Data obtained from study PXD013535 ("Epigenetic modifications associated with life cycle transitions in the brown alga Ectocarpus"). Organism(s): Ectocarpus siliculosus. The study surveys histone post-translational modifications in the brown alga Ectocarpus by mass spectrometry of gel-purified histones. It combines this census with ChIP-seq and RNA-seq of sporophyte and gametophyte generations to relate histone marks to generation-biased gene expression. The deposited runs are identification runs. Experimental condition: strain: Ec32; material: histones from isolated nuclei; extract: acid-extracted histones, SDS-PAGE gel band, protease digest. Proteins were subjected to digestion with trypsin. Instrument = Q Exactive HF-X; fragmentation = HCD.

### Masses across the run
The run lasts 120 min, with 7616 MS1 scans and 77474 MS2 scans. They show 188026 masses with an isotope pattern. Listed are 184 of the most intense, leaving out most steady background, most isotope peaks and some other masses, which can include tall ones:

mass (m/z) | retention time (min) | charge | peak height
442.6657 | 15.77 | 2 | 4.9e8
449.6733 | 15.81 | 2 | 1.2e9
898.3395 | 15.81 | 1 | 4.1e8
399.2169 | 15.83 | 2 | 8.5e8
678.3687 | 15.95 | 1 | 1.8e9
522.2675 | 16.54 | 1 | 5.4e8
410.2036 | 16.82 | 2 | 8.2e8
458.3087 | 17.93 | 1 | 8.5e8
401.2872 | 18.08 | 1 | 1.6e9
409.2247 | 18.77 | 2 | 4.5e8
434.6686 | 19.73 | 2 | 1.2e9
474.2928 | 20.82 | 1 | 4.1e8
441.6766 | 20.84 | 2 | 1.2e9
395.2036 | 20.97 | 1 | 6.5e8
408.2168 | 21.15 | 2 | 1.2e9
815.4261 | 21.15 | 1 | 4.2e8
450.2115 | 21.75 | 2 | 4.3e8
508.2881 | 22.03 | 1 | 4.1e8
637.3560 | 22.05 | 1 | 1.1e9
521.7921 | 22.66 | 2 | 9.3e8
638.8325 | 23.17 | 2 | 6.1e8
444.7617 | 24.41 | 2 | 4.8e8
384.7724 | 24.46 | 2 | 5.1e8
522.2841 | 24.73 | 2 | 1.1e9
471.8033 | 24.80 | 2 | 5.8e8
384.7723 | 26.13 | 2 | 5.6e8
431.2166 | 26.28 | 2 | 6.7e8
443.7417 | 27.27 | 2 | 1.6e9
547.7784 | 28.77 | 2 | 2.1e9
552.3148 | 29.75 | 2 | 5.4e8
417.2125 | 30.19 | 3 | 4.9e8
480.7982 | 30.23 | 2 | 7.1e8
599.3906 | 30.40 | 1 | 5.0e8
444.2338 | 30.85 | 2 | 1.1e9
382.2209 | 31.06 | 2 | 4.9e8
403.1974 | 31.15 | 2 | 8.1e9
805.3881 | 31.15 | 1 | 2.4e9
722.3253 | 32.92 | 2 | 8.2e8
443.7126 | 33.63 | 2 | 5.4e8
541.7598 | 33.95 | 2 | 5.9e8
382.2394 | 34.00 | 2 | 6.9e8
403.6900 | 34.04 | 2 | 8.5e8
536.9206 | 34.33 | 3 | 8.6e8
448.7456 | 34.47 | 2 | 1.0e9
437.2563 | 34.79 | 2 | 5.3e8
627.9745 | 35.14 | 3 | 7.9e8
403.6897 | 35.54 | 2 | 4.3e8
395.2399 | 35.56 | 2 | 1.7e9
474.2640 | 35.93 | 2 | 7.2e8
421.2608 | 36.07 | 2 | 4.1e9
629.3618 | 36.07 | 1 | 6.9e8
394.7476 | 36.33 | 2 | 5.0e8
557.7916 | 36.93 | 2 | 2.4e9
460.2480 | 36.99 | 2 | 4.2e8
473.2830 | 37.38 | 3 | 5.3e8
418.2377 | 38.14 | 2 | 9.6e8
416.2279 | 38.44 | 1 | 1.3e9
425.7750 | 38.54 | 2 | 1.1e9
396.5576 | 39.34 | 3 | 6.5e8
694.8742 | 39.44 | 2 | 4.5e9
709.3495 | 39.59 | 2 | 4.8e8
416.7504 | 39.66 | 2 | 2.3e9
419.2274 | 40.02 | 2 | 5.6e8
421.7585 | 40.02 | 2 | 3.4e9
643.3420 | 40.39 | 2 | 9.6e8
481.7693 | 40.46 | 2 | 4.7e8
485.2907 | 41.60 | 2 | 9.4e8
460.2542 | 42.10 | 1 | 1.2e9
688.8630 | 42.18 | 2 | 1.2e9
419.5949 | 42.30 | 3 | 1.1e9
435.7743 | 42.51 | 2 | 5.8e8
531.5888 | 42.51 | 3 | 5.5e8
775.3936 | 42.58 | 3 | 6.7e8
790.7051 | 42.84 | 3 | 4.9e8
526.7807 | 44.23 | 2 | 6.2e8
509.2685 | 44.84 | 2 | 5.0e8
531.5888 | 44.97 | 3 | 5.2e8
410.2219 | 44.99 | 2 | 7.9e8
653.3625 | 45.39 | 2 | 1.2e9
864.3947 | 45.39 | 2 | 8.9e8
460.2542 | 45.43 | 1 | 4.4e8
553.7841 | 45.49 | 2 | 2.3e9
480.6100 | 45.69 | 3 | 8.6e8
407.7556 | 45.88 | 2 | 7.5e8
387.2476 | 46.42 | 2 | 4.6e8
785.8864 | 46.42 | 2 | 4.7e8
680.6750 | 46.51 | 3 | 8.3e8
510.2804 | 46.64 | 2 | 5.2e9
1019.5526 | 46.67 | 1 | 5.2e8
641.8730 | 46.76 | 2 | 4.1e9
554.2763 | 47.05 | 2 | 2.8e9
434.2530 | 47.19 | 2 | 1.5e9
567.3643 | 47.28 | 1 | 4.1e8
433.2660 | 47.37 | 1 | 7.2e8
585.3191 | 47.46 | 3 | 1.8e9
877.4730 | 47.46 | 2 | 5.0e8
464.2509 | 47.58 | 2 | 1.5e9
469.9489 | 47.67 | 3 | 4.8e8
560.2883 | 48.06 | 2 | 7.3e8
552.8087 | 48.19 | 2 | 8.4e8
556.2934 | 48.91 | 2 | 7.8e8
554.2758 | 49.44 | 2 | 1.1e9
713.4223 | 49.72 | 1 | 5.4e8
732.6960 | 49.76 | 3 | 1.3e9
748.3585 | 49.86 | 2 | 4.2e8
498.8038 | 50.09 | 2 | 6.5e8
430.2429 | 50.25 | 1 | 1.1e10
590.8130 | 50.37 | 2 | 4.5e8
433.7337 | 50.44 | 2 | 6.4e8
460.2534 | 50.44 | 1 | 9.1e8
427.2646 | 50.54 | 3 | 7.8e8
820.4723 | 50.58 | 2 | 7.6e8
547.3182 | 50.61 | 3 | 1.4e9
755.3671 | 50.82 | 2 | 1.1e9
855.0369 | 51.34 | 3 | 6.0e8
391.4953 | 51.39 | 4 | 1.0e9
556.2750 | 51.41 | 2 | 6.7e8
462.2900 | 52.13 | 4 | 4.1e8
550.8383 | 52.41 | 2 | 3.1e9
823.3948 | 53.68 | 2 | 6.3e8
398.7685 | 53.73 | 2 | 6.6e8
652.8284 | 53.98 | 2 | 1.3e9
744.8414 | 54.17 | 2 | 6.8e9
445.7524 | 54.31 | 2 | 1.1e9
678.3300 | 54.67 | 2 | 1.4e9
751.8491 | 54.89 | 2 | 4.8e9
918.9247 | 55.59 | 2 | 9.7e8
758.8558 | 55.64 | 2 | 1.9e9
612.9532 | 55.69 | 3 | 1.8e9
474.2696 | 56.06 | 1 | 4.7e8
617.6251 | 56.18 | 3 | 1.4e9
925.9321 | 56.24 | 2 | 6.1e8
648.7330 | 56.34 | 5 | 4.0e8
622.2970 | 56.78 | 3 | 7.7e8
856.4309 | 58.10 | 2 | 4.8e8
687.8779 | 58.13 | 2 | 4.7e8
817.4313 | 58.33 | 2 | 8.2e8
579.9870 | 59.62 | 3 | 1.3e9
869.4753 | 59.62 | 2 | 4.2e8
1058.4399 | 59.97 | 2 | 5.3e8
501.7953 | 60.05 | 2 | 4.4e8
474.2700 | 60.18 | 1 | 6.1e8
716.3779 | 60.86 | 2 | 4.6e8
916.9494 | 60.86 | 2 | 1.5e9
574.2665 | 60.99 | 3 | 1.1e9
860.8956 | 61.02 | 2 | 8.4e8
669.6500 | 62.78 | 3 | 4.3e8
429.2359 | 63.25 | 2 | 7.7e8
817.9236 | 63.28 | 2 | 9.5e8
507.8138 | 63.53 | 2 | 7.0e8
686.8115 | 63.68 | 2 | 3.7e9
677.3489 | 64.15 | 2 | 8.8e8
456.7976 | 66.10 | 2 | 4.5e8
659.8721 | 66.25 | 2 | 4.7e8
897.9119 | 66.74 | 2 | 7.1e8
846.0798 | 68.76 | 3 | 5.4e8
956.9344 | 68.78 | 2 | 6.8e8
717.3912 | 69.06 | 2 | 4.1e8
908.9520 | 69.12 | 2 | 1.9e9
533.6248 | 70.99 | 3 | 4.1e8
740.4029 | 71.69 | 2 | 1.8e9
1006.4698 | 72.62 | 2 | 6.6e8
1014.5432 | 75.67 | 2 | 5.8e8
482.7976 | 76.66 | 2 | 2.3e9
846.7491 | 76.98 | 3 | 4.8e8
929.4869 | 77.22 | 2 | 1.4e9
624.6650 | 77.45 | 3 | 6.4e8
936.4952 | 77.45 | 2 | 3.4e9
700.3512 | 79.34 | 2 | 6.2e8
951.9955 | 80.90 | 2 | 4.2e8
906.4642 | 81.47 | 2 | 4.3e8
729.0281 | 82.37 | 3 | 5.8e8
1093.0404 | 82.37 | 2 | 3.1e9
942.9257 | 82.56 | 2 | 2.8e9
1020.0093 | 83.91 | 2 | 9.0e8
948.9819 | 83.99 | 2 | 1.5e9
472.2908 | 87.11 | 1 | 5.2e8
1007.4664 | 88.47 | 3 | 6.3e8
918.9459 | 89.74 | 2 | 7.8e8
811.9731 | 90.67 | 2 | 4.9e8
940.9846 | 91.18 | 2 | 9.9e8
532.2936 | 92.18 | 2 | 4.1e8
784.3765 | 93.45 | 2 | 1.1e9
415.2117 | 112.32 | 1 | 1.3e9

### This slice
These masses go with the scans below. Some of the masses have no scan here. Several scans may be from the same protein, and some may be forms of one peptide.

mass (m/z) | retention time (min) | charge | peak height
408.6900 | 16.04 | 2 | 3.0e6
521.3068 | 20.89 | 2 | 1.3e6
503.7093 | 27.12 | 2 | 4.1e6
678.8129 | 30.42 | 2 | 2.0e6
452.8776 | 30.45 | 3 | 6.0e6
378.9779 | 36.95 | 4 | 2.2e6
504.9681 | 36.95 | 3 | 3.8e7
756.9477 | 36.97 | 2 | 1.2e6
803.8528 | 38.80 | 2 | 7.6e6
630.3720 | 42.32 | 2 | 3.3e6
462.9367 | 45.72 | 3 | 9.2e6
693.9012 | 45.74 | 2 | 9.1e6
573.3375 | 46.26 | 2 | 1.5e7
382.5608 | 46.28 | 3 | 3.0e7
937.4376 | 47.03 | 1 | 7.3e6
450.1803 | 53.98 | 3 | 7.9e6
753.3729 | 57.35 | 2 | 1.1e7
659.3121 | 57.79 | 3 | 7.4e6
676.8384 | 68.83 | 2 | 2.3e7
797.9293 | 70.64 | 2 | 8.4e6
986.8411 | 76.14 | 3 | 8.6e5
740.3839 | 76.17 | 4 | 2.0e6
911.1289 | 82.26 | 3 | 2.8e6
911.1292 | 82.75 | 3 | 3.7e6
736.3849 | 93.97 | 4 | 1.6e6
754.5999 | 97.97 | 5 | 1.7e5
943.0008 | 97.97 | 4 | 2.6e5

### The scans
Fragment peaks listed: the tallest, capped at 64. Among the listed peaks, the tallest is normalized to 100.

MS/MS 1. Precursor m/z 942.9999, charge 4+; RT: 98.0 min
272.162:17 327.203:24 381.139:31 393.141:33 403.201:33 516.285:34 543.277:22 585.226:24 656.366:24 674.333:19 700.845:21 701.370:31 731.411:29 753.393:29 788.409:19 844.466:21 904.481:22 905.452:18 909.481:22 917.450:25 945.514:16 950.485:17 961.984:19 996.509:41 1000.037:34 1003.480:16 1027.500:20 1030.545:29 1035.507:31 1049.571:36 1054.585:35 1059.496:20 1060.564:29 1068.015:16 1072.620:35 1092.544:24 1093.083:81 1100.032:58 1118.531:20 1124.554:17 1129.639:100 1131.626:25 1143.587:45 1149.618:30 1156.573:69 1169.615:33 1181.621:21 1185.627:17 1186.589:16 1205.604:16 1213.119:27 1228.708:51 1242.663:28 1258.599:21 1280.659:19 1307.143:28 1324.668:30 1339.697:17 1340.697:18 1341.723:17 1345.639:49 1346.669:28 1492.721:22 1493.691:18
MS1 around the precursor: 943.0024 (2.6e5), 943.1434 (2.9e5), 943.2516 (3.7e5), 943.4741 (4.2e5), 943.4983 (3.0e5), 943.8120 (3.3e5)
Call: DILTQQKEETVDALSVVARPVEGMVDTLDELKAR
How sure: 90%
Ion assignments:
b9(2+): 543.277
b12(2+): 700.845
y6: 731.411
y14(2+): 788.409
y17(2+): 950.485
y18(2+): 1000.037
y19(2+): 1049.571
y9: 1060.564
y20(2+): 1093.083
y21(2+): 1149.618
b10: 1186.589
y23(2+): 1242.663

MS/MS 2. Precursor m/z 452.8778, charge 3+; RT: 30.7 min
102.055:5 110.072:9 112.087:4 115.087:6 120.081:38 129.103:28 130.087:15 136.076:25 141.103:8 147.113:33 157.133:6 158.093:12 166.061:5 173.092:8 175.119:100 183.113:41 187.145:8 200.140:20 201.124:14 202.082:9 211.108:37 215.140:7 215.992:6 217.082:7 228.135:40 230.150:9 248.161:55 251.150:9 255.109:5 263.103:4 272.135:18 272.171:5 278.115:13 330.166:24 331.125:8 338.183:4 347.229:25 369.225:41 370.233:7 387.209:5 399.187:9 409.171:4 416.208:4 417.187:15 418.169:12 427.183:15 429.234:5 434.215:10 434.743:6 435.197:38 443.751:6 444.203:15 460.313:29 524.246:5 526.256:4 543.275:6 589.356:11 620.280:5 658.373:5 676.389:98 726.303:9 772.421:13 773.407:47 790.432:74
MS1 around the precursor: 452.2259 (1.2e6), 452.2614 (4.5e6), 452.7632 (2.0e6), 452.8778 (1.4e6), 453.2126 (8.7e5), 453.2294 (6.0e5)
Call: IHSGESDFDPPR
How sure: 99%
Ion assignments:
Imm-E: 102.055
Imm-H: 110.072
Imm-R-17: 112.087
Imm-F: 120.081
y1-17: 158.093
y1: 175.119
b2: 251.150
y2: 272.171
b3: 338.183
y3: 369.225
y7(2+): 417.187
b5: 524.246
b7: 726.303
Probably mixed in: LNSELVTK [z=2] - y1 147.113, b2 228.135, y2 248.161, y3 347.229, y4 460.313, y5 589.356, y6 676.389, y7 790.432

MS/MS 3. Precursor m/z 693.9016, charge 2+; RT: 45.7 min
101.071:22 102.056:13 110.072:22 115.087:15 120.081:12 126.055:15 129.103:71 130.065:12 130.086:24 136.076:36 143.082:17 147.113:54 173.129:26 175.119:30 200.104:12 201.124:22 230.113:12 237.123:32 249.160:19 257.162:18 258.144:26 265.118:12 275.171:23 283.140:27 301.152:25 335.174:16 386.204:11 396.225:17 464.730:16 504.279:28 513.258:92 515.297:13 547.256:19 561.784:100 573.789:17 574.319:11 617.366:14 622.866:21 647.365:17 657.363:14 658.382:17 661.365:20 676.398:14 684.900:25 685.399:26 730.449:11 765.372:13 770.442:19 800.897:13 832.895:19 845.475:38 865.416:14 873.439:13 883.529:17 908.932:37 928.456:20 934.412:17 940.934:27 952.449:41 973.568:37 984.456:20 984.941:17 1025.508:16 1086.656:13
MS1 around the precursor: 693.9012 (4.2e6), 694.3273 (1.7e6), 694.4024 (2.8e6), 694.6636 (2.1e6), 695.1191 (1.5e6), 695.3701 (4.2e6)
Call: AAGTLKDILTQQK
How sure: 99%
Ion assignments:
Imm-Q: 101.071
a2: 115.087
y1-18: 129.103
y1-17: 130.086
b2: 143.082
y1: 147.113
b3: 200.104
AGT internal: 230.113
y2-18: 257.162
y2-17: 258.144
y2: 275.171
b4-18: 283.140
b4: 301.152
y3-17: 386.204
b5-18: 396.225
y4: 504.279
y5: 617.366
y11(2+): 622.866
b7: 657.363
y12(2+): 658.382
parent-18(2+): 684.900
parent-18(2+) isotope: 685.399
y6: 730.449
b8: 770.442
y7: 845.475
b9: 883.529
y8: 973.568
y9: 1086.656

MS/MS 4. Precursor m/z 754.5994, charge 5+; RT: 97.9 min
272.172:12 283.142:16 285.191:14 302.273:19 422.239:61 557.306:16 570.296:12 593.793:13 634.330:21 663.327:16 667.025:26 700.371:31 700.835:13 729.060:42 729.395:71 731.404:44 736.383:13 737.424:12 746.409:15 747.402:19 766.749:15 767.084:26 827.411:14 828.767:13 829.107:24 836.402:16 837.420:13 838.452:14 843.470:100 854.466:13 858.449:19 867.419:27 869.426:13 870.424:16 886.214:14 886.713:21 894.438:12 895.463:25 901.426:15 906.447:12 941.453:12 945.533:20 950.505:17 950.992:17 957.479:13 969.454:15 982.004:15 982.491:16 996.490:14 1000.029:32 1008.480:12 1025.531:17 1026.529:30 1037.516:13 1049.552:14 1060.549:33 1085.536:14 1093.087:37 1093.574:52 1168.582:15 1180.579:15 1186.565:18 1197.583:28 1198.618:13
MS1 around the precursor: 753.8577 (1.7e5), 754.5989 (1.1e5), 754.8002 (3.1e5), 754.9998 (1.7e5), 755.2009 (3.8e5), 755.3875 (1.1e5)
Same neutral mass as scan 1, at another charge and at about the same time. Recurring here: that scan's b10, b12(2+), y6, y9, y17(2+), y18(2+), y19(2+) and y20(2+).
Call: DILTQQKEETVDALSVVARPVEGMVDTLDELKAR
How sure: 90%
Ion assignments:
b10(2+): 593.793
b11-18(2+): 634.330
y18(3+): 667.025
b12(2+): 700.835
y20(3+): 729.060
y20(3+) isotope: 729.395
y6: 731.404
y21(3+): 766.749
y21(3+) isotope: 767.084
b15-18(2+): 827.411
y23(3+): 828.767
y23(3+) isotope: 829.107
y25(3+): 895.463
y16-17(2+): 906.447
y8: 945.533
y17(2+): 950.505
y18(2+): 1000.029
y19(2+): 1049.552
y9: 1060.549
b9: 1085.536
y20(2+): 1093.087
b10-18: 1168.582
b10: 1186.565

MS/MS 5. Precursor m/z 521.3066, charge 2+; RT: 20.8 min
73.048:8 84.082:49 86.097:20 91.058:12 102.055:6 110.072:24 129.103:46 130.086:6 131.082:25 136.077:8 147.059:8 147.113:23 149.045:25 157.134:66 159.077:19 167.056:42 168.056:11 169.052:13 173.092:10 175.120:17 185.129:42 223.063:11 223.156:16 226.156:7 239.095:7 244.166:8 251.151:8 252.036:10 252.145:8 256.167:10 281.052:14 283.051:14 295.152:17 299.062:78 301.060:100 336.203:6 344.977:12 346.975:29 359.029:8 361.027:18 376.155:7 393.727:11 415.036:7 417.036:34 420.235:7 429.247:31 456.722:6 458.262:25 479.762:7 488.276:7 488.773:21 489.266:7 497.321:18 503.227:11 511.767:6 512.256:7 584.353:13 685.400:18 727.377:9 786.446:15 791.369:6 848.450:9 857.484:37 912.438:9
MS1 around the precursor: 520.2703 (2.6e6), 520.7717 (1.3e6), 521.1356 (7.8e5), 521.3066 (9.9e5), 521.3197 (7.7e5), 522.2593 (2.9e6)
Call: AIATTSPKPR
How sure: 99%
Ion assignments:
Imm-K-17: 84.082
Imm-L/I: 86.097
a2: 157.134
y1: 175.120
b2: 185.129
b3: 256.167
y7(2+): 393.727
y8(2+): 429.247
b5: 458.262
y4: 497.321
y5: 584.353
y6: 685.400
y7: 786.446
y8: 857.484

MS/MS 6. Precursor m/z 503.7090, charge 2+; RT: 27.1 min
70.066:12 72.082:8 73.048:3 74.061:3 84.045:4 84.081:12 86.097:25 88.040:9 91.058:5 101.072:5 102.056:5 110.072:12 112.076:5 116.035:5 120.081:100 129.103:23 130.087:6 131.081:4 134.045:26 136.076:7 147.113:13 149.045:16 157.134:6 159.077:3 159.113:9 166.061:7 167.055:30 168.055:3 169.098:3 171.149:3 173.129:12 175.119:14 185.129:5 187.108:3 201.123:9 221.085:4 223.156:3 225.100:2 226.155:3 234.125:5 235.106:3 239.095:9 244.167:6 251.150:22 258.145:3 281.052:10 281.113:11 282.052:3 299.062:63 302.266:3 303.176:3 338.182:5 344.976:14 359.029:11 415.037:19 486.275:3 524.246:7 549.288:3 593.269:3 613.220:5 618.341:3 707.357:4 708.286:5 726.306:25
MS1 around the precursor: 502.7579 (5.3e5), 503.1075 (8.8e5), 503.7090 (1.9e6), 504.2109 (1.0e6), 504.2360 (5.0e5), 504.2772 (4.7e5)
Compared with scan 2, the neutral mass is about 350.21 Da lighter. Recurring here: scan 2's b2, b3, b5 and b7.
Call: IHSGESDFD
How sure: 98%
Ion assignments:
Imm-E-18: 84.045
Imm-L/I: 86.097
Imm-D: 88.040
Imm-E: 102.056
Imm-H: 110.072
y1-18: 116.035
Imm-F: 120.081
y1: 134.045
a2: 223.156
b2: 251.150
y2: 281.113
b3: 338.182
b5: 524.246
b6-18: 593.269
b7: 726.306

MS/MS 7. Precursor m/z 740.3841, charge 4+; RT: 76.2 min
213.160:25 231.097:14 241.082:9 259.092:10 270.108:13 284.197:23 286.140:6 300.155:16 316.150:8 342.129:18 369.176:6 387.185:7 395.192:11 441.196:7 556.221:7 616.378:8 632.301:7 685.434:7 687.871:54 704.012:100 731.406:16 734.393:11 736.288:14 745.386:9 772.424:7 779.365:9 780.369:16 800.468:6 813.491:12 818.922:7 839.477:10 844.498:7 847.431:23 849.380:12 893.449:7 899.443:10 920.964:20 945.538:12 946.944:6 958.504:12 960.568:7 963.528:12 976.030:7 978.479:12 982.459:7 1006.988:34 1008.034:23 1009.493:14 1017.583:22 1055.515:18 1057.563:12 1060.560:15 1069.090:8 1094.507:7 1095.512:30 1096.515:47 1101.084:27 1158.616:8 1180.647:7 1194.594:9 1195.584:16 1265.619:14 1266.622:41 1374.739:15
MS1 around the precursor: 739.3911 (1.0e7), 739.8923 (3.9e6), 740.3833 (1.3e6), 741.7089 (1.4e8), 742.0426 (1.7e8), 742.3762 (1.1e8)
Compared with scan 4, the neutral mass is about 810.45 Da lighter. The peaks in common include scan 4's y6, y8 and y9.
Call: EETVDALSVVARPVEGM[+15.9949]VDTLDELKAR
How sure: 90%
Ion assignments:
a2: 231.097
b2-18: 241.082
b2: 259.092
VDA internal: 286.140
TVD internal: 316.150
b3-18: 342.129
TVDA internal: 387.185
b4-18: 441.196
b5-18: 556.221
y5: 616.378
y6: 731.406
y20(3+): 734.393
y8: 945.538
y17(2+): 958.504
y18-64(2+): 976.030
y18(2+): 1008.034
y19(2+): 1057.563
y9: 1060.560
y20-64(2+): 1069.090
y20(2+): 1101.084
Probably mixed in: LGEYGFQNALIVR [z=2] - b3 300.155, y6 685.434, y7 813.491, y8 960.568, y9 1017.583, y10 1180.647

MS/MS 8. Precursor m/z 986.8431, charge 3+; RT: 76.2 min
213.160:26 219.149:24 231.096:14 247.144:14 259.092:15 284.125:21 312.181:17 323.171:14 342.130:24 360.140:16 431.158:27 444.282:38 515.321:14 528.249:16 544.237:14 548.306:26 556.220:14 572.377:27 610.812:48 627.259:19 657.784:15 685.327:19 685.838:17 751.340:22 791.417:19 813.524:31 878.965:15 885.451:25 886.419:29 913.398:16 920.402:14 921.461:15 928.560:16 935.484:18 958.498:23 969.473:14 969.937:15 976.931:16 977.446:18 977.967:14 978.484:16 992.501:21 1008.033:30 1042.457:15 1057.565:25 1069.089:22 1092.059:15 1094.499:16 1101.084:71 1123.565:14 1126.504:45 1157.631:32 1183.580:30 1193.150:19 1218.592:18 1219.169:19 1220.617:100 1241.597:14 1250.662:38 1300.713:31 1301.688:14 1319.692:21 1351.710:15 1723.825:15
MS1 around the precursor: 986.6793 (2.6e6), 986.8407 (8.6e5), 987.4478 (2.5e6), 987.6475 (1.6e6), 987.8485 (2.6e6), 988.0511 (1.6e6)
The same neutral mass as scan 7, in a different charge state and at about the same time. The peaks in common include that scan's b2, y17(2+), y18(2+), y19(2+) and y20(2+).
Call: EETVDALSVVARPVEGM[+15.9949]VDTLDELKAR
How sure: 90%
Ion assignments:
a2: 231.096
b2: 259.092
b3-18: 342.130
b3: 360.140
b5-18: 556.220
b6-18: 627.259
y17(2+): 958.498
y18(2+): 1008.033
y19(2+): 1057.565
y20-64(2+): 1069.089
y20(2+): 1101.084
y21(2+): 1157.631
y22(2+): 1193.150
y23(2+): 1250.662

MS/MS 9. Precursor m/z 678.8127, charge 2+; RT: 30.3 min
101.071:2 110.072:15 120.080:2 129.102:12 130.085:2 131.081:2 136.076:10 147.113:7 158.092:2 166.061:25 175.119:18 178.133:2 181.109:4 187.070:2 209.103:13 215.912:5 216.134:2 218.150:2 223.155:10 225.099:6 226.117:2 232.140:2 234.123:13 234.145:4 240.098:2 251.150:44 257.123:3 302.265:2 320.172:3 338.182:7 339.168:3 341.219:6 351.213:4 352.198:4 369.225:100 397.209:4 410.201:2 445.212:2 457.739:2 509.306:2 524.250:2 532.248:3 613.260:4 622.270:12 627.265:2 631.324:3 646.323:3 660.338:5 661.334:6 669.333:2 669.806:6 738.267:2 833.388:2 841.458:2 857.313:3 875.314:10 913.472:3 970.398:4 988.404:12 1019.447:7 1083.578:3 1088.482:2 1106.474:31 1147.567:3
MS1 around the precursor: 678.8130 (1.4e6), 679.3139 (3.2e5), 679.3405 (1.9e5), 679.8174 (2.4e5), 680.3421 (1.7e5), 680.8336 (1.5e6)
Same neutral mass as scan 2, at another charge and at about the same time. Recurring here: that scan's b2, b3, b5, y1 and y3.
Call: IHSGESDFDPPR
How sure: 99%
Ion assignments:
Imm-H: 110.072
Imm-F: 120.080
y1-17: 158.092
y1: 175.119
GE internal: 187.070
a2: 223.155
HS internal: 225.099
b2: 251.150
b3-18: 320.172
b3: 338.182
y3-18: 351.213
y3-17: 352.198
y3: 369.225
b5: 524.250
y11-18(2+): 613.260
y11(2+): 622.270
y5: 631.324
parent-18(2+): 669.806
y7: 833.388
b9-18: 970.398
b9: 988.404
y9: 1019.447
y10: 1106.474

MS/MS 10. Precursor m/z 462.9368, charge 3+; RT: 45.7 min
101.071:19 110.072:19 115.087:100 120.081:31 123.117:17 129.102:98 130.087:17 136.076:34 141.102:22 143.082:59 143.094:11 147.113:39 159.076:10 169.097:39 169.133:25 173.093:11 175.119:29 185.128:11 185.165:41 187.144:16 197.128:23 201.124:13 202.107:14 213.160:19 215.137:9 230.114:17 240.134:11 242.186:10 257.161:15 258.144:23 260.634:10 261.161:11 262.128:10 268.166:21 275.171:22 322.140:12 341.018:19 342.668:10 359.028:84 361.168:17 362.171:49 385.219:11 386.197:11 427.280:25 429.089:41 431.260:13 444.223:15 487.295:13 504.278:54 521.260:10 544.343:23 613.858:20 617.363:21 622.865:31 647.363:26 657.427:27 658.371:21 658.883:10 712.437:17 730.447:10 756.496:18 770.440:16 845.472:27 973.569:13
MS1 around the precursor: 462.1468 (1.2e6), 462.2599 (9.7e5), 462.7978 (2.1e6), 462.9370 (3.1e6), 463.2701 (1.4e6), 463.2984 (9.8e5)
The same neutral mass as scan 3, at another charge and at about the same time. The peaks in common include that scan's y1, y2, y4, y5, y6, y7, y8 and y11(2+).
Call: AAGTLKDILTQQK
How sure: 99%
Ion assignments:
Imm-Q: 101.071
a2: 115.087
y1-18: 129.102
y1-17: 130.087
b2: 143.082
y1: 147.113
AGT internal: 230.114
y2-18: 257.161
y2-17: 258.144
y2: 275.171
y3-18: 385.219
y4: 504.278
y11-18(2+): 613.858
y5: 617.363
y11(2+): 622.865
y6-18: 712.437
y6: 730.447
b8: 770.440
y7: 845.472
y8: 973.569

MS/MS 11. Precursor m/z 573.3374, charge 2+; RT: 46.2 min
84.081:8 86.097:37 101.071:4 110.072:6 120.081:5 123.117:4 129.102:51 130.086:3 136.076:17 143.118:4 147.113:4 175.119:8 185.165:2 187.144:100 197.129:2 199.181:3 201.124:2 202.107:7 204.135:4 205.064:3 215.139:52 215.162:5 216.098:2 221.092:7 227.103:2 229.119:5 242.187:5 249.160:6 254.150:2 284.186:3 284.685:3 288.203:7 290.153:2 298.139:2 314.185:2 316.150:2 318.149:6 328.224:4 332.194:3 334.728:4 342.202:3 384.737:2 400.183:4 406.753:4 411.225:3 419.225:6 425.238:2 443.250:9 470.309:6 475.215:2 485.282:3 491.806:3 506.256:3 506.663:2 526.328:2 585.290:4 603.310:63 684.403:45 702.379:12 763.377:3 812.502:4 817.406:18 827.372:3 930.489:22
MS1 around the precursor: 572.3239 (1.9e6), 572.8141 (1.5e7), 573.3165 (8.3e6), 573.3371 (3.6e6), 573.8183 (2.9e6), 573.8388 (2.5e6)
Call: YGLKPLGELR
How sure: 99%
Ion assignments:
Imm-K-17: 84.081
Imm-L/I: 86.097
Imm-Y: 136.076
y1: 175.119
b2: 221.092
y2: 288.203
y7(2+): 406.753
y9(2+): 491.806
y6: 684.403
y7: 812.502
Probably mixed in: TLLDVPSSQGK [z=2] - y1 147.113, y2 204.135, b2 215.139, b3 328.224, y3 332.194, y4 419.225, b4 443.250, y5 506.256, y6 603.310, y7 702.379, y8 817.406, y9 930.489

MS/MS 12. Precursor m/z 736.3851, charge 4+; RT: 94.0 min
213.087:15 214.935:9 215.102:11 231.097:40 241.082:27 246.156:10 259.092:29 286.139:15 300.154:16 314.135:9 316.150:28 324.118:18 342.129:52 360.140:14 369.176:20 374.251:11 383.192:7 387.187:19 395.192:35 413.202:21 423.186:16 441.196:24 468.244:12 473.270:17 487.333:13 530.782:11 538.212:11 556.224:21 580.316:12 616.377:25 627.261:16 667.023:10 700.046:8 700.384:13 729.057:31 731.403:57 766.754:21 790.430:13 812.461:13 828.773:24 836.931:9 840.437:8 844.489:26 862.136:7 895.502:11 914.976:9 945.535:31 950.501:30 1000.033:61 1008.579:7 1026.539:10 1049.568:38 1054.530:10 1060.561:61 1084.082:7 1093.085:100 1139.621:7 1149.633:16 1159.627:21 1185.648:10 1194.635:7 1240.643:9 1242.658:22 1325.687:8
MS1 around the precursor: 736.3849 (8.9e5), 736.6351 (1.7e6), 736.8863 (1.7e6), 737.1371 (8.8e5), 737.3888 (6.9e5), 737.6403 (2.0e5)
Compared with scan 7, this peptide measures about 16.00 Da lighter. Shared peaks include that scan's b2, y5, y6, y8 and y9. Shifted by that mass, divided by the ion's charge: that scan's y17(2+) to 950.501, y18(2+) to 1000.033, y19(2+) to 1049.568, y20(2+) to 1093.085, y20(3+) to 729.057.
Call: EETVDALSVVARPVEGMVDTLDELKAR
How sure: 99%
Ion assignments:
VD internal: 215.102
a2: 231.097
b2-18: 241.082
y2: 246.156
b2: 259.092
VDA internal: 286.139
DAL internal: 300.154
TVD internal: 316.150
b3-18: 342.129
b3: 360.140
y3: 374.251
PVEG internal: 383.192
TVDA internal: 387.187
b4-18: 441.196
y8(2+): 473.270
y4: 487.333
y9(2+): 530.782
b5-18: 556.224
y10(2+): 580.316
y5: 616.377
b6-18: 627.261
y18(3+): 667.023
y19(3+): 700.046
y19(3+) isotope: 700.384
y20(3+): 729.057
y6: 731.403
y21(3+): 766.754
y22(3+): 790.430
y23(3+): 828.773
y15(2+): 836.931
y7: 844.489
y16(2+): 914.976
y8: 945.535
y17(2+): 950.501
y18(2+): 1000.033
y19(2+): 1049.568
y9: 1060.561
y20-18(2+): 1084.082
y20(2+): 1093.085
y21(2+): 1149.633
y10: 1159.627
y23(2+): 1242.658

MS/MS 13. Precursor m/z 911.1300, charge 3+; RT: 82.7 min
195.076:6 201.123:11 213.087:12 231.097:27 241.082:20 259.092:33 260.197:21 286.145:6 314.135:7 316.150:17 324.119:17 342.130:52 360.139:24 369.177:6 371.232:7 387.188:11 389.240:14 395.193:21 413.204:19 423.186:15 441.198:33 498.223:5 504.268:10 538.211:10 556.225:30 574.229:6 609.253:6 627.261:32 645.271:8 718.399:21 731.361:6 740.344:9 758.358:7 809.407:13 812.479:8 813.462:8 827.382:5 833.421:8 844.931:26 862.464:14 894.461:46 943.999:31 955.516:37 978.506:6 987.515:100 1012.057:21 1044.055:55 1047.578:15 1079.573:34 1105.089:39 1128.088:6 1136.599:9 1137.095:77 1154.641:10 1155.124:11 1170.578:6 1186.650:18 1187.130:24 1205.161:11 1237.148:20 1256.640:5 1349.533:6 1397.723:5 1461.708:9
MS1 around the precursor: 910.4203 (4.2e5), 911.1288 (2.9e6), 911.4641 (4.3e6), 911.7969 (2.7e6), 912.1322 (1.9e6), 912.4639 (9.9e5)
Relative to scan 7, the neutral mass is about 227.14 Da lighter. Recurring here: that scan's b2. Shifted by that mass, divided by the ion's charge: scan 7's y5 to 389.240 (y3 here), y6 to 504.268 (y4 here), y8 to 718.399 (y6 here), y9 to 833.421 (y7 here), y17(2+) to 844.931 (y15(2+) here).
Call: EETVDALSVVARPVEGM[+15.9949]VDTLDELK
How sure: 99%
Ion assignments:
TV internal: 201.123
a2: 231.097
b2-18: 241.082
b2: 259.092
y2: 260.197
TVD internal: 316.150
b3-18: 342.130
b3: 360.139
y3-18: 371.232
TVDA internal: 387.188
y3: 389.240
b4-18: 441.198
y4: 504.268
b5-18: 556.225
b5: 574.229
b6-18: 627.261
b6: 645.271
y6: 718.399
y13(2+): 731.361
b7-18: 740.344
b7: 758.358
y14(2+): 809.407
b8-18: 827.382
y7: 833.421
y15(2+): 844.931
y16-64(2+): 862.464
y16(2+): 894.461
y17(2+): 943.999
y18-64(2+): 955.516
y18-18(2+): 978.506
y18(2+): 987.515
y19-64(2+): 1012.057
y19(2+): 1044.055
y20-64(2+): 1047.578
y20(2+): 1079.573
y21-64(2+): 1105.089
y21-18(2+): 1128.088
y21(2+): 1137.095
y23(2+): 1237.148
y13-64: 1397.723
y13: 1461.708

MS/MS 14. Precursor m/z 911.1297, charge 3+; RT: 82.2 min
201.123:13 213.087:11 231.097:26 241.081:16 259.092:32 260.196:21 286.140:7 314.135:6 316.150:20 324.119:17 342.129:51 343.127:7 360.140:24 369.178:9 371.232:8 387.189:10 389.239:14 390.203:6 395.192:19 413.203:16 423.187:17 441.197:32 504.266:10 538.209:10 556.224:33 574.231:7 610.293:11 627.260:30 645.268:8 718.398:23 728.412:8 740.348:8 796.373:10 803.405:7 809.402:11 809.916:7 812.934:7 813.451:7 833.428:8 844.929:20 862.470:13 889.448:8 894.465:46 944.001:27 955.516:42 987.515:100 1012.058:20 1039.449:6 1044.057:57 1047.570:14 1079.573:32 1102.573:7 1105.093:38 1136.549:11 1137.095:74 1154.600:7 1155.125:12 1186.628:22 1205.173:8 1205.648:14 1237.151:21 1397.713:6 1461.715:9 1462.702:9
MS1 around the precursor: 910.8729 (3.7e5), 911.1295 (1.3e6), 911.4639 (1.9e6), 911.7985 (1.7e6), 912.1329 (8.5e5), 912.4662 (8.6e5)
Same precursor as scan 13. The peaks in common include scan 13's y15(2+), y16(2+), y17(2+), y18(2+), y19(2+), y20(2+), y21(2+) and y23(2+).
Call: EETVDALSVVARPVEGM[+15.9949]VDTLDELK
How sure: 99%
Ion assignments:
TV internal: 201.123
a2: 231.097
b2-18: 241.081
b2: 259.092
y2: 260.196
VDA internal: 286.140
TVD internal: 316.150
b3-18: 342.129
b3: 360.140
y3-18: 371.232
TVDA internal: 387.189
y3: 389.239
b4-18: 441.197
y4: 504.266
b5-18: 556.224
b5: 574.231
b6-18: 627.260
b6: 645.268
y6: 718.398
b7-18: 740.348
y15-64(2+): 812.934
y7: 833.428
y15(2+): 844.929
y16-64(2+): 862.470
y16(2+): 894.465
y17(2+): 944.001
y18-64(2+): 955.516
y18(2+): 987.515
y19-64(2+): 1012.058
y19(2+): 1044.057
y20-64(2+): 1047.570
y20(2+): 1079.573
y21-64(2+): 1105.093
y10: 1136.549
y21(2+): 1137.095
y22(2+): 1186.628
y23(2+): 1237.151
y13-64: 1397.713
y13: 1461.715

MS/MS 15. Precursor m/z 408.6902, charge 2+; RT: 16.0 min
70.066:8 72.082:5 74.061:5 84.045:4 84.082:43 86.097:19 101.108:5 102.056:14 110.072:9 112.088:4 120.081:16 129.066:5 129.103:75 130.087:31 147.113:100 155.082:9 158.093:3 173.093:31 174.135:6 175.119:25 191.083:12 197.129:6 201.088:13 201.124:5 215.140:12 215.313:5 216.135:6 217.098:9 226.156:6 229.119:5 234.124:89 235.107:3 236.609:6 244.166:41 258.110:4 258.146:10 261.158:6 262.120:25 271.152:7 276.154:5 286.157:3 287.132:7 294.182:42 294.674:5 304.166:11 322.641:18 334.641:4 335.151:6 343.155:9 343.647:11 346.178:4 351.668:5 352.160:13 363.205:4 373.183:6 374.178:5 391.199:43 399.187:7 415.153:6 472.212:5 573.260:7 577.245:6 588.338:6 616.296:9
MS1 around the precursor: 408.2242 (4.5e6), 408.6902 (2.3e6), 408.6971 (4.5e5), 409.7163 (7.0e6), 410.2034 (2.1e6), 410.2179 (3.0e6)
Call: AEGAEDPK
How sure: 40%
Ion assignments:
Imm-P: 70.066
Imm-E-18: 84.045
Imm-K-17: 84.082
Imm-K: 101.108
Imm-E: 102.056
y1-18: 129.103
y1-17: 130.087
y1: 147.113
a2: 173.093
b2: 201.088
y2-18: 226.156
y2: 244.166
b3: 258.110
y6: 616.296

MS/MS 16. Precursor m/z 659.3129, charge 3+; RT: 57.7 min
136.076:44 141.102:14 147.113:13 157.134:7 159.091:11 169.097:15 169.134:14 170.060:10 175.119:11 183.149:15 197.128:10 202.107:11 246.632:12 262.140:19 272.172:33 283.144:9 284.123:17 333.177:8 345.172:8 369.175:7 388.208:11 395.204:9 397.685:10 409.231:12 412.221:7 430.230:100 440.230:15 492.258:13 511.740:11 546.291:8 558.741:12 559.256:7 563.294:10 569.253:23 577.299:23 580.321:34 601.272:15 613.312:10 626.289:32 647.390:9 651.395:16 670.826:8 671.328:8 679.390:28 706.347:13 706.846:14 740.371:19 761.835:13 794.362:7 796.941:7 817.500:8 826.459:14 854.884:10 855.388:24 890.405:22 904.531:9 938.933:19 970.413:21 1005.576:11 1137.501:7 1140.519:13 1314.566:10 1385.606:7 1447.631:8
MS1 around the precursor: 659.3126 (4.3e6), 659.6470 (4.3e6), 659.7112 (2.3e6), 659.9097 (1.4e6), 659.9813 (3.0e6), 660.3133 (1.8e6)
Call: VPASVHAC[+71.0371]GLDDYFPADK
How sure: 90%
Ion assignments:
Imm-Y: 136.076
PA-28 internal: 141.102
y1: 147.113
PA internal: 169.097
a2: 169.134
b2: 197.128
y2: 262.140
PAD internal: 284.123
y3: 333.177
ASVH internal: 395.204
y4-18: 412.221
y4: 430.230
PASVH internal: 492.258
PASVHA internal: 563.294
y5: 577.299
y17(3+): 626.289
y13(2+): 761.835
y15(2+): 854.884
y7: 855.388
y16(2+): 890.405
y17(2+): 938.933
y8: 970.413
y10: 1140.519
y11: 1314.566
y12: 1385.606

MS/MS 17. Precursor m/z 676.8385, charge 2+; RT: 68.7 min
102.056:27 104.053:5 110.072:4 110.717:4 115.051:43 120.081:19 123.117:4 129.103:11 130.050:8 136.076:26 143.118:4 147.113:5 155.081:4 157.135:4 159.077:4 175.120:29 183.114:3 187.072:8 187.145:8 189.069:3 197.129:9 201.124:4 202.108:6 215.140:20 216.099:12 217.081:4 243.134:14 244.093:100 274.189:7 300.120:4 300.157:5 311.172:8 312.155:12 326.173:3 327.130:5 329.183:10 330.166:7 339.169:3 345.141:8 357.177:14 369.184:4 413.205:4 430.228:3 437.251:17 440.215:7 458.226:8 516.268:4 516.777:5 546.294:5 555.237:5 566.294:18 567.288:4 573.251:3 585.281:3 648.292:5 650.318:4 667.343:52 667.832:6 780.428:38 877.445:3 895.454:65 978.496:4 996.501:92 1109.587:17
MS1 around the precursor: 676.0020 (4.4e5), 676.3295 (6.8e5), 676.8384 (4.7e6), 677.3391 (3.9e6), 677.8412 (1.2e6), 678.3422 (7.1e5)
Call: GGELTDLTEYVR
How sure: 99%
Ion assignments:
Imm-E: 102.056
b2: 115.051
Imm-Y: 136.076
GE-28 internal: 159.077
y1: 175.120
GE internal: 187.072
LT-28 internal: 187.145
LT-18 internal: 197.129
LT internal: 215.140
a3: 216.099
TD internal: 217.081
EL internal: 243.134
b3: 244.093
y2: 274.189
GEL internal: 300.157
LTD-18 internal: 312.155
a4: 329.183
LTD internal: 330.166
b4-18: 339.169
b4: 357.177
a5: 430.228
y3: 437.251
b5-18: 440.215
b5: 458.226
y9-18(2+): 546.294
b6-18: 555.237
y4: 566.294
b6: 573.251
y5-17: 650.318
y5: 667.343
parent-18(2+): 667.832
y6: 780.428
y7-18: 877.445
y7: 895.454
y8-18: 978.496
y8: 996.501
y9: 1109.587

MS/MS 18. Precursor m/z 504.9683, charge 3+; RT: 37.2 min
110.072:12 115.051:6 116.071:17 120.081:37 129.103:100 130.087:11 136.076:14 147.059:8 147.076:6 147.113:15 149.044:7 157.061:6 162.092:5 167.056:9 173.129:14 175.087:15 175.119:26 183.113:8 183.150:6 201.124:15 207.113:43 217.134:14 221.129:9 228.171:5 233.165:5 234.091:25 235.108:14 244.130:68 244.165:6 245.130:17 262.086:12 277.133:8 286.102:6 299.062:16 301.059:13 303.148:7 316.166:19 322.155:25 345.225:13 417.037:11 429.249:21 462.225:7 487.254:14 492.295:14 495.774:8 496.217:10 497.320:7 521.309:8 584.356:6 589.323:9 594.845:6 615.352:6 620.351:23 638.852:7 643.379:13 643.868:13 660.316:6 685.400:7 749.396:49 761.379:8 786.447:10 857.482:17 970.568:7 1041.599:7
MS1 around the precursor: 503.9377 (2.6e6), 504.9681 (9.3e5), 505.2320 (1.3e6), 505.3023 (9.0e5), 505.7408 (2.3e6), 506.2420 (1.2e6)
Against scan 5, this peptide measures about 471.28 Da heavier. The peaks in common include scan 5's y1, y4, y5, y6, y7, y8 and y8(2+).
Call: KVPFAIATTSPKPR
How sure: 99%
Ion assignments:
Imm-F: 120.081
y1: 175.119
b2: 228.171
y8(2+): 429.249
y4: 497.320
y10(2+): 521.309
y5: 584.356
y11(2+): 594.845
y12(2+): 643.379
y6: 685.400
y7: 786.447
y8: 857.482
y9: 970.568
y10: 1041.599

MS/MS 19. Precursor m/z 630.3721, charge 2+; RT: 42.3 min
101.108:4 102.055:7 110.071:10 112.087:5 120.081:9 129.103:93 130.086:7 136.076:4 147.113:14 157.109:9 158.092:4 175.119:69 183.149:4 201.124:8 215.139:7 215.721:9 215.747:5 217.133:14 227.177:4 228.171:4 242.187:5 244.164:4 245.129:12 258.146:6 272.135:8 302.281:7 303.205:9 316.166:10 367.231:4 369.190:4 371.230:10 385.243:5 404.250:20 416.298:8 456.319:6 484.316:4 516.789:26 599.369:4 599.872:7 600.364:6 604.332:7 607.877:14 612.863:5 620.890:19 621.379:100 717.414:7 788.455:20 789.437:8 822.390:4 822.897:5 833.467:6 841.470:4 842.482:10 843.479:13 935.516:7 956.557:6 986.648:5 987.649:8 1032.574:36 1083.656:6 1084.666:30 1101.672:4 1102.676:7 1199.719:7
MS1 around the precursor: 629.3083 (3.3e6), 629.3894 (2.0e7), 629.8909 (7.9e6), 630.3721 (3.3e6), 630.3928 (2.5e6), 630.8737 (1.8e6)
Against scan 18, this peptide measures about 253.15 Da lighter. Recurring here: that scan's b2. Moved by the same mass: that scan's y4 to 244.164 (y2 here), y8 to 604.332 (y6 here), y9 to 717.414 (y7 here), y10 to 788.455 (y8 here).
Call: KVPFAIATTSPK
How sure: 99%
Ion assignments:
a1: 101.108
Imm-F: 120.081
y1-18: 129.103
y1-17: 130.086
y1: 147.113
b2: 228.171
y2: 244.164
PFA internal: 316.166
y10(2+): 516.789
y6: 604.332
y7: 717.414
y8: 788.455
y9: 935.516
y10: 1032.574

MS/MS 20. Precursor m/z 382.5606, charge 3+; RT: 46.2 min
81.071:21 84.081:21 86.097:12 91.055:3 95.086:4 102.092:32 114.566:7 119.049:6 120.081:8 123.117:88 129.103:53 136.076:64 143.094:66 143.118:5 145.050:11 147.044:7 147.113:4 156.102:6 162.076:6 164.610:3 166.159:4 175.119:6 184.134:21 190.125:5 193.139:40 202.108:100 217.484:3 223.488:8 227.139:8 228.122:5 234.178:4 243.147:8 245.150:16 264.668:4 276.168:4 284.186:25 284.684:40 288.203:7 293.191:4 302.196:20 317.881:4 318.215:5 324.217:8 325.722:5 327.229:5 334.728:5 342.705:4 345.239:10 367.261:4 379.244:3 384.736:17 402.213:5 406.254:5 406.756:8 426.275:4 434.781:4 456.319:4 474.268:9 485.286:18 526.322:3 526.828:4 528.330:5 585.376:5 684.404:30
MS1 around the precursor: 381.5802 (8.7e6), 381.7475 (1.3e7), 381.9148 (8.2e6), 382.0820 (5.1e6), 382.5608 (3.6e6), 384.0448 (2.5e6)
The same neutral mass as scan 11, at another charge and at about the same time. Shared peaks include scan 11's y1, y2, y6 and y7(2+).
Call: YGLKPLGELR
How sure: 90%
Ion assignments:
Imm-K-17: 84.081
Imm-L/I: 86.097
Imm-Y: 136.076
y1: 175.119
y2: 288.203
y6(2+): 342.705
y7(2+): 406.756
y4: 474.268
y6: 684.404

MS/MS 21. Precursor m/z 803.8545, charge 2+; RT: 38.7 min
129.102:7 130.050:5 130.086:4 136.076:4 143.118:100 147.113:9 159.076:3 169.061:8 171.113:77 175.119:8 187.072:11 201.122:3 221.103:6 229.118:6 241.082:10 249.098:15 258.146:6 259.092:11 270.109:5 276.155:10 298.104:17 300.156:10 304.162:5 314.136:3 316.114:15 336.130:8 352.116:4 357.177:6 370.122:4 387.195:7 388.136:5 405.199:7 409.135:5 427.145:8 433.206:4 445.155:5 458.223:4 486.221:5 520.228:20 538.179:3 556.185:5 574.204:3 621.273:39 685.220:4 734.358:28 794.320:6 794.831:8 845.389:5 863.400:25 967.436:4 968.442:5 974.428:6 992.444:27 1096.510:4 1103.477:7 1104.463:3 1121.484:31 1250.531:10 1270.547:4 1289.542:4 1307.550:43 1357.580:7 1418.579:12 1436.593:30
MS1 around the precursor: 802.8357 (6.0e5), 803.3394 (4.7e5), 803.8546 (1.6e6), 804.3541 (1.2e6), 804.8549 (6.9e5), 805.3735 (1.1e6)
Call: AVEGEEEELTDEEK
How sure: 99%
Ion assignments:
y1-18: 129.102
y1-17: 130.086
a2: 143.118
y1: 147.113
EG-28 internal: 159.076
EG-18 internal: 169.061
b2: 171.113
EG internal: 187.072
VE-28 internal: 201.122
VE internal: 229.118
EE-18 internal: 241.082
y2-18: 258.146
EE internal: 259.092
y2: 276.155
EGE-18 internal: 298.104
b3: 300.156
EGE internal: 316.114
b4: 357.177
EEE-18 internal: 370.122
EEE internal: 388.136
y3: 405.199
EGEE internal: 445.155
a5: 458.223
b5: 486.221
y4: 520.228
y5: 621.273
y6: 734.358
y7-18: 845.389
y7: 863.400
y8-18: 974.428
y8: 992.444
y9-18: 1103.477
y9-17: 1104.463
y9: 1121.484
y10: 1250.531
y11-18: 1289.542
y11: 1307.550
y12-18: 1418.579
y12: 1436.593

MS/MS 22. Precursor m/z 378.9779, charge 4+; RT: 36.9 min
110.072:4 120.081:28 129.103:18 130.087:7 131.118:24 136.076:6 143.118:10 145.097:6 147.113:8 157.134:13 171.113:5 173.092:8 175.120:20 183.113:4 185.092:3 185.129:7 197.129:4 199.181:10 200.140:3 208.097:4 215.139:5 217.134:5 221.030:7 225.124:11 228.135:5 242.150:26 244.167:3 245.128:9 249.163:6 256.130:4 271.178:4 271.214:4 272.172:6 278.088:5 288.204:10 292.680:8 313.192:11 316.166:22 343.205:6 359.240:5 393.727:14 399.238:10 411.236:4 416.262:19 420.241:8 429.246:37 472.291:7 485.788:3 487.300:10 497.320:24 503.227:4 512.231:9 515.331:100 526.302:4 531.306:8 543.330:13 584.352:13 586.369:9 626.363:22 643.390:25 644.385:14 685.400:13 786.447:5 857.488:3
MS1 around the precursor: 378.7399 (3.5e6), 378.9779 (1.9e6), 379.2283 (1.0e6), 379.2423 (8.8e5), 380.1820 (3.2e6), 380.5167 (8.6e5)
Same neutral mass as scan 18, in a different charge state and at about the same time. Shared peaks include that scan's y1, y4, y5, y6, y7, y8 and y8(2+).
Call: KVPFAIATTSPKPR
How sure: 99%
Ion assignments:
Imm-F: 120.081
y1: 175.120
b4-17(2+): 228.135
y4(2+): 249.163
y2: 272.172
y5(2+): 292.680
PFA internal: 316.166
y6(2+): 343.205
y7(2+): 393.727
y8-18(2+): 420.241
y8(2+): 429.246
b4: 472.291
y9(2+): 485.788
y4: 497.320
a5: 515.331
b5-17: 526.302
b5: 543.330
y5: 584.352
y6: 685.400
y7: 786.447
y8: 857.488

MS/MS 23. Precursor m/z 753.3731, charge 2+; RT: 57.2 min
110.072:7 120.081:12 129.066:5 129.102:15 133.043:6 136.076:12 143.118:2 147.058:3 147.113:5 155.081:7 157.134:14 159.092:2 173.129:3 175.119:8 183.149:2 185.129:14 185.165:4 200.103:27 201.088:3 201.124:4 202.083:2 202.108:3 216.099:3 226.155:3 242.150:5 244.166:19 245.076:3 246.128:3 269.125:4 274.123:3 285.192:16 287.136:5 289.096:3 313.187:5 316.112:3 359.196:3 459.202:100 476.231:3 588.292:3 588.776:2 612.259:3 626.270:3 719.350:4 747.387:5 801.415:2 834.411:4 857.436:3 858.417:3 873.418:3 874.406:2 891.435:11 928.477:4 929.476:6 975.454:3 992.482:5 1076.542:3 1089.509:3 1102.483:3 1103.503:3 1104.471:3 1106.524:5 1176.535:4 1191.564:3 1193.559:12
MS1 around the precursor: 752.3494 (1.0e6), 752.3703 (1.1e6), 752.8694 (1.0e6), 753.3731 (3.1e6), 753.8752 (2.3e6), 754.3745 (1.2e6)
Call: LAEDFGANVEVDPK isolated at M+2
How sure: 75%
Ion assignments:
Imm-F: 120.081
y1-18: 129.102
y1: 147.113
a2: 157.134
b2: 185.129
y2-18: 226.155
y2: 244.166
y3: 359.196
y9: 928.477
y9 isotope: 929.476

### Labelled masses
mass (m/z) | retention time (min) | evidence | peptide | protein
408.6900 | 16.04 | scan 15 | AEGAEDPK (only a guess) | Haloacid dehalogenase-like hydrolase (D7G792), if the peptide is right
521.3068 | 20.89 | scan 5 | AIATTSPKPR | Haloacid dehalogenase-like hydrolase (D7G792)
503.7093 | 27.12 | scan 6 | IHSGESDFD | Haloacid dehalogenase-like hydrolase (D7G792)
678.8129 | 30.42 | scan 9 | IHSGESDFDPPR | Haloacid dehalogenase-like hydrolase (D7G792)
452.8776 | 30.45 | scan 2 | IHSGESDFDPPR | Haloacid dehalogenase-like hydrolase (D7G792)
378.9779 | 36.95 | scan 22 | KVPFAIATTSPKPR | Haloacid dehalogenase-like hydrolase (D7G792)
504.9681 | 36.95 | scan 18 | KVPFAIATTSPKPR | Haloacid dehalogenase-like hydrolase (D7G792)
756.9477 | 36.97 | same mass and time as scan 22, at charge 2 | KVPFAIATTSPKPR | Haloacid dehalogenase-like hydrolase (D7G792)
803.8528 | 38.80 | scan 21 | AVEGEEEELTDEEK | Haloacid dehalogenase-like hydrolase (D7G792)
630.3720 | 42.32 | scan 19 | KVPFAIATTSPK | Haloacid dehalogenase-like hydrolase (D7G792)
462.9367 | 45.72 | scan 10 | AAGTLKDILTQQK | Haloacid dehalogenase-like hydrolase (D7G792)
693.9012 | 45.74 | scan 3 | AAGTLKDILTQQK | Haloacid dehalogenase-like hydrolase (D7G792)
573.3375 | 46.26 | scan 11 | YGLKPLGELR | Haloacid dehalogenase-like hydrolase (D7G792)
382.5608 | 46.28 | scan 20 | YGLKPLGELR | Haloacid dehalogenase-like hydrolase (D7G792)
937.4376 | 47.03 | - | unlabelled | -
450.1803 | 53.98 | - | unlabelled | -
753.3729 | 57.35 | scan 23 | LAEDFGANVEVDPK isolated at M+2 (uncertain) | Haloacid dehalogenase-like hydrolase (D7G792), if the peptide is right
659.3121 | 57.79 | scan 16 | VPASVHAC[+71.0371]GLDDYFPADK | Haloacid dehalogenase-like hydrolase (D7G792)
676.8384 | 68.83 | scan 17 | GGELTDLTEYVR | Haloacid dehalogenase-like hydrolase (D7G792)
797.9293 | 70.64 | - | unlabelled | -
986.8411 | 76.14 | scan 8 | EETVDALSVVARPVEGM[+15.9949]VDTLDELKAR | Haloacid dehalogenase-like hydrolase (D7G792)
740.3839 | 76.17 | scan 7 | EETVDALSVVARPVEGM[+15.9949]VDTLDELKAR | Haloacid dehalogenase-like hydrolase (D7G792)
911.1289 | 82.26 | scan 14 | EETVDALSVVARPVEGM[+15.9949]VDTLDELK | Haloacid dehalogenase-like hydrolase (D7G792)
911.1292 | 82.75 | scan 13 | EETVDALSVVARPVEGM[+15.9949]VDTLDELK | Haloacid dehalogenase-like hydrolase (D7G792)
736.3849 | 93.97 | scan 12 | EETVDALSVVARPVEGMVDTLDELKAR | Haloacid dehalogenase-like hydrolase (D7G792)
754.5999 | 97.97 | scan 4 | DILTQQKEETVDALSVVARPVEGMVDTLDELKAR | Haloacid dehalogenase-like hydrolase (D7G792)
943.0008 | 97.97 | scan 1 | DILTQQKEETVDALSVVARPVEGMVDTLDELKAR | Haloacid dehalogenase-like hydrolase (D7G792)

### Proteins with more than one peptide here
- Scans 1, 2, 3, 4, 5, 6, 7, 8, 9, 10, 11, 12, 13, 14, 16, 17, 18, 19, 20, 21 and 22: 13 peptides of Haloacid dehalogenase-like hydrolase (Esi_0080_0016, D7G792). These scans cover residues 68-81, 137-148 and 198-291 of its 405 residues. Scans 15 and 23 may belong here too.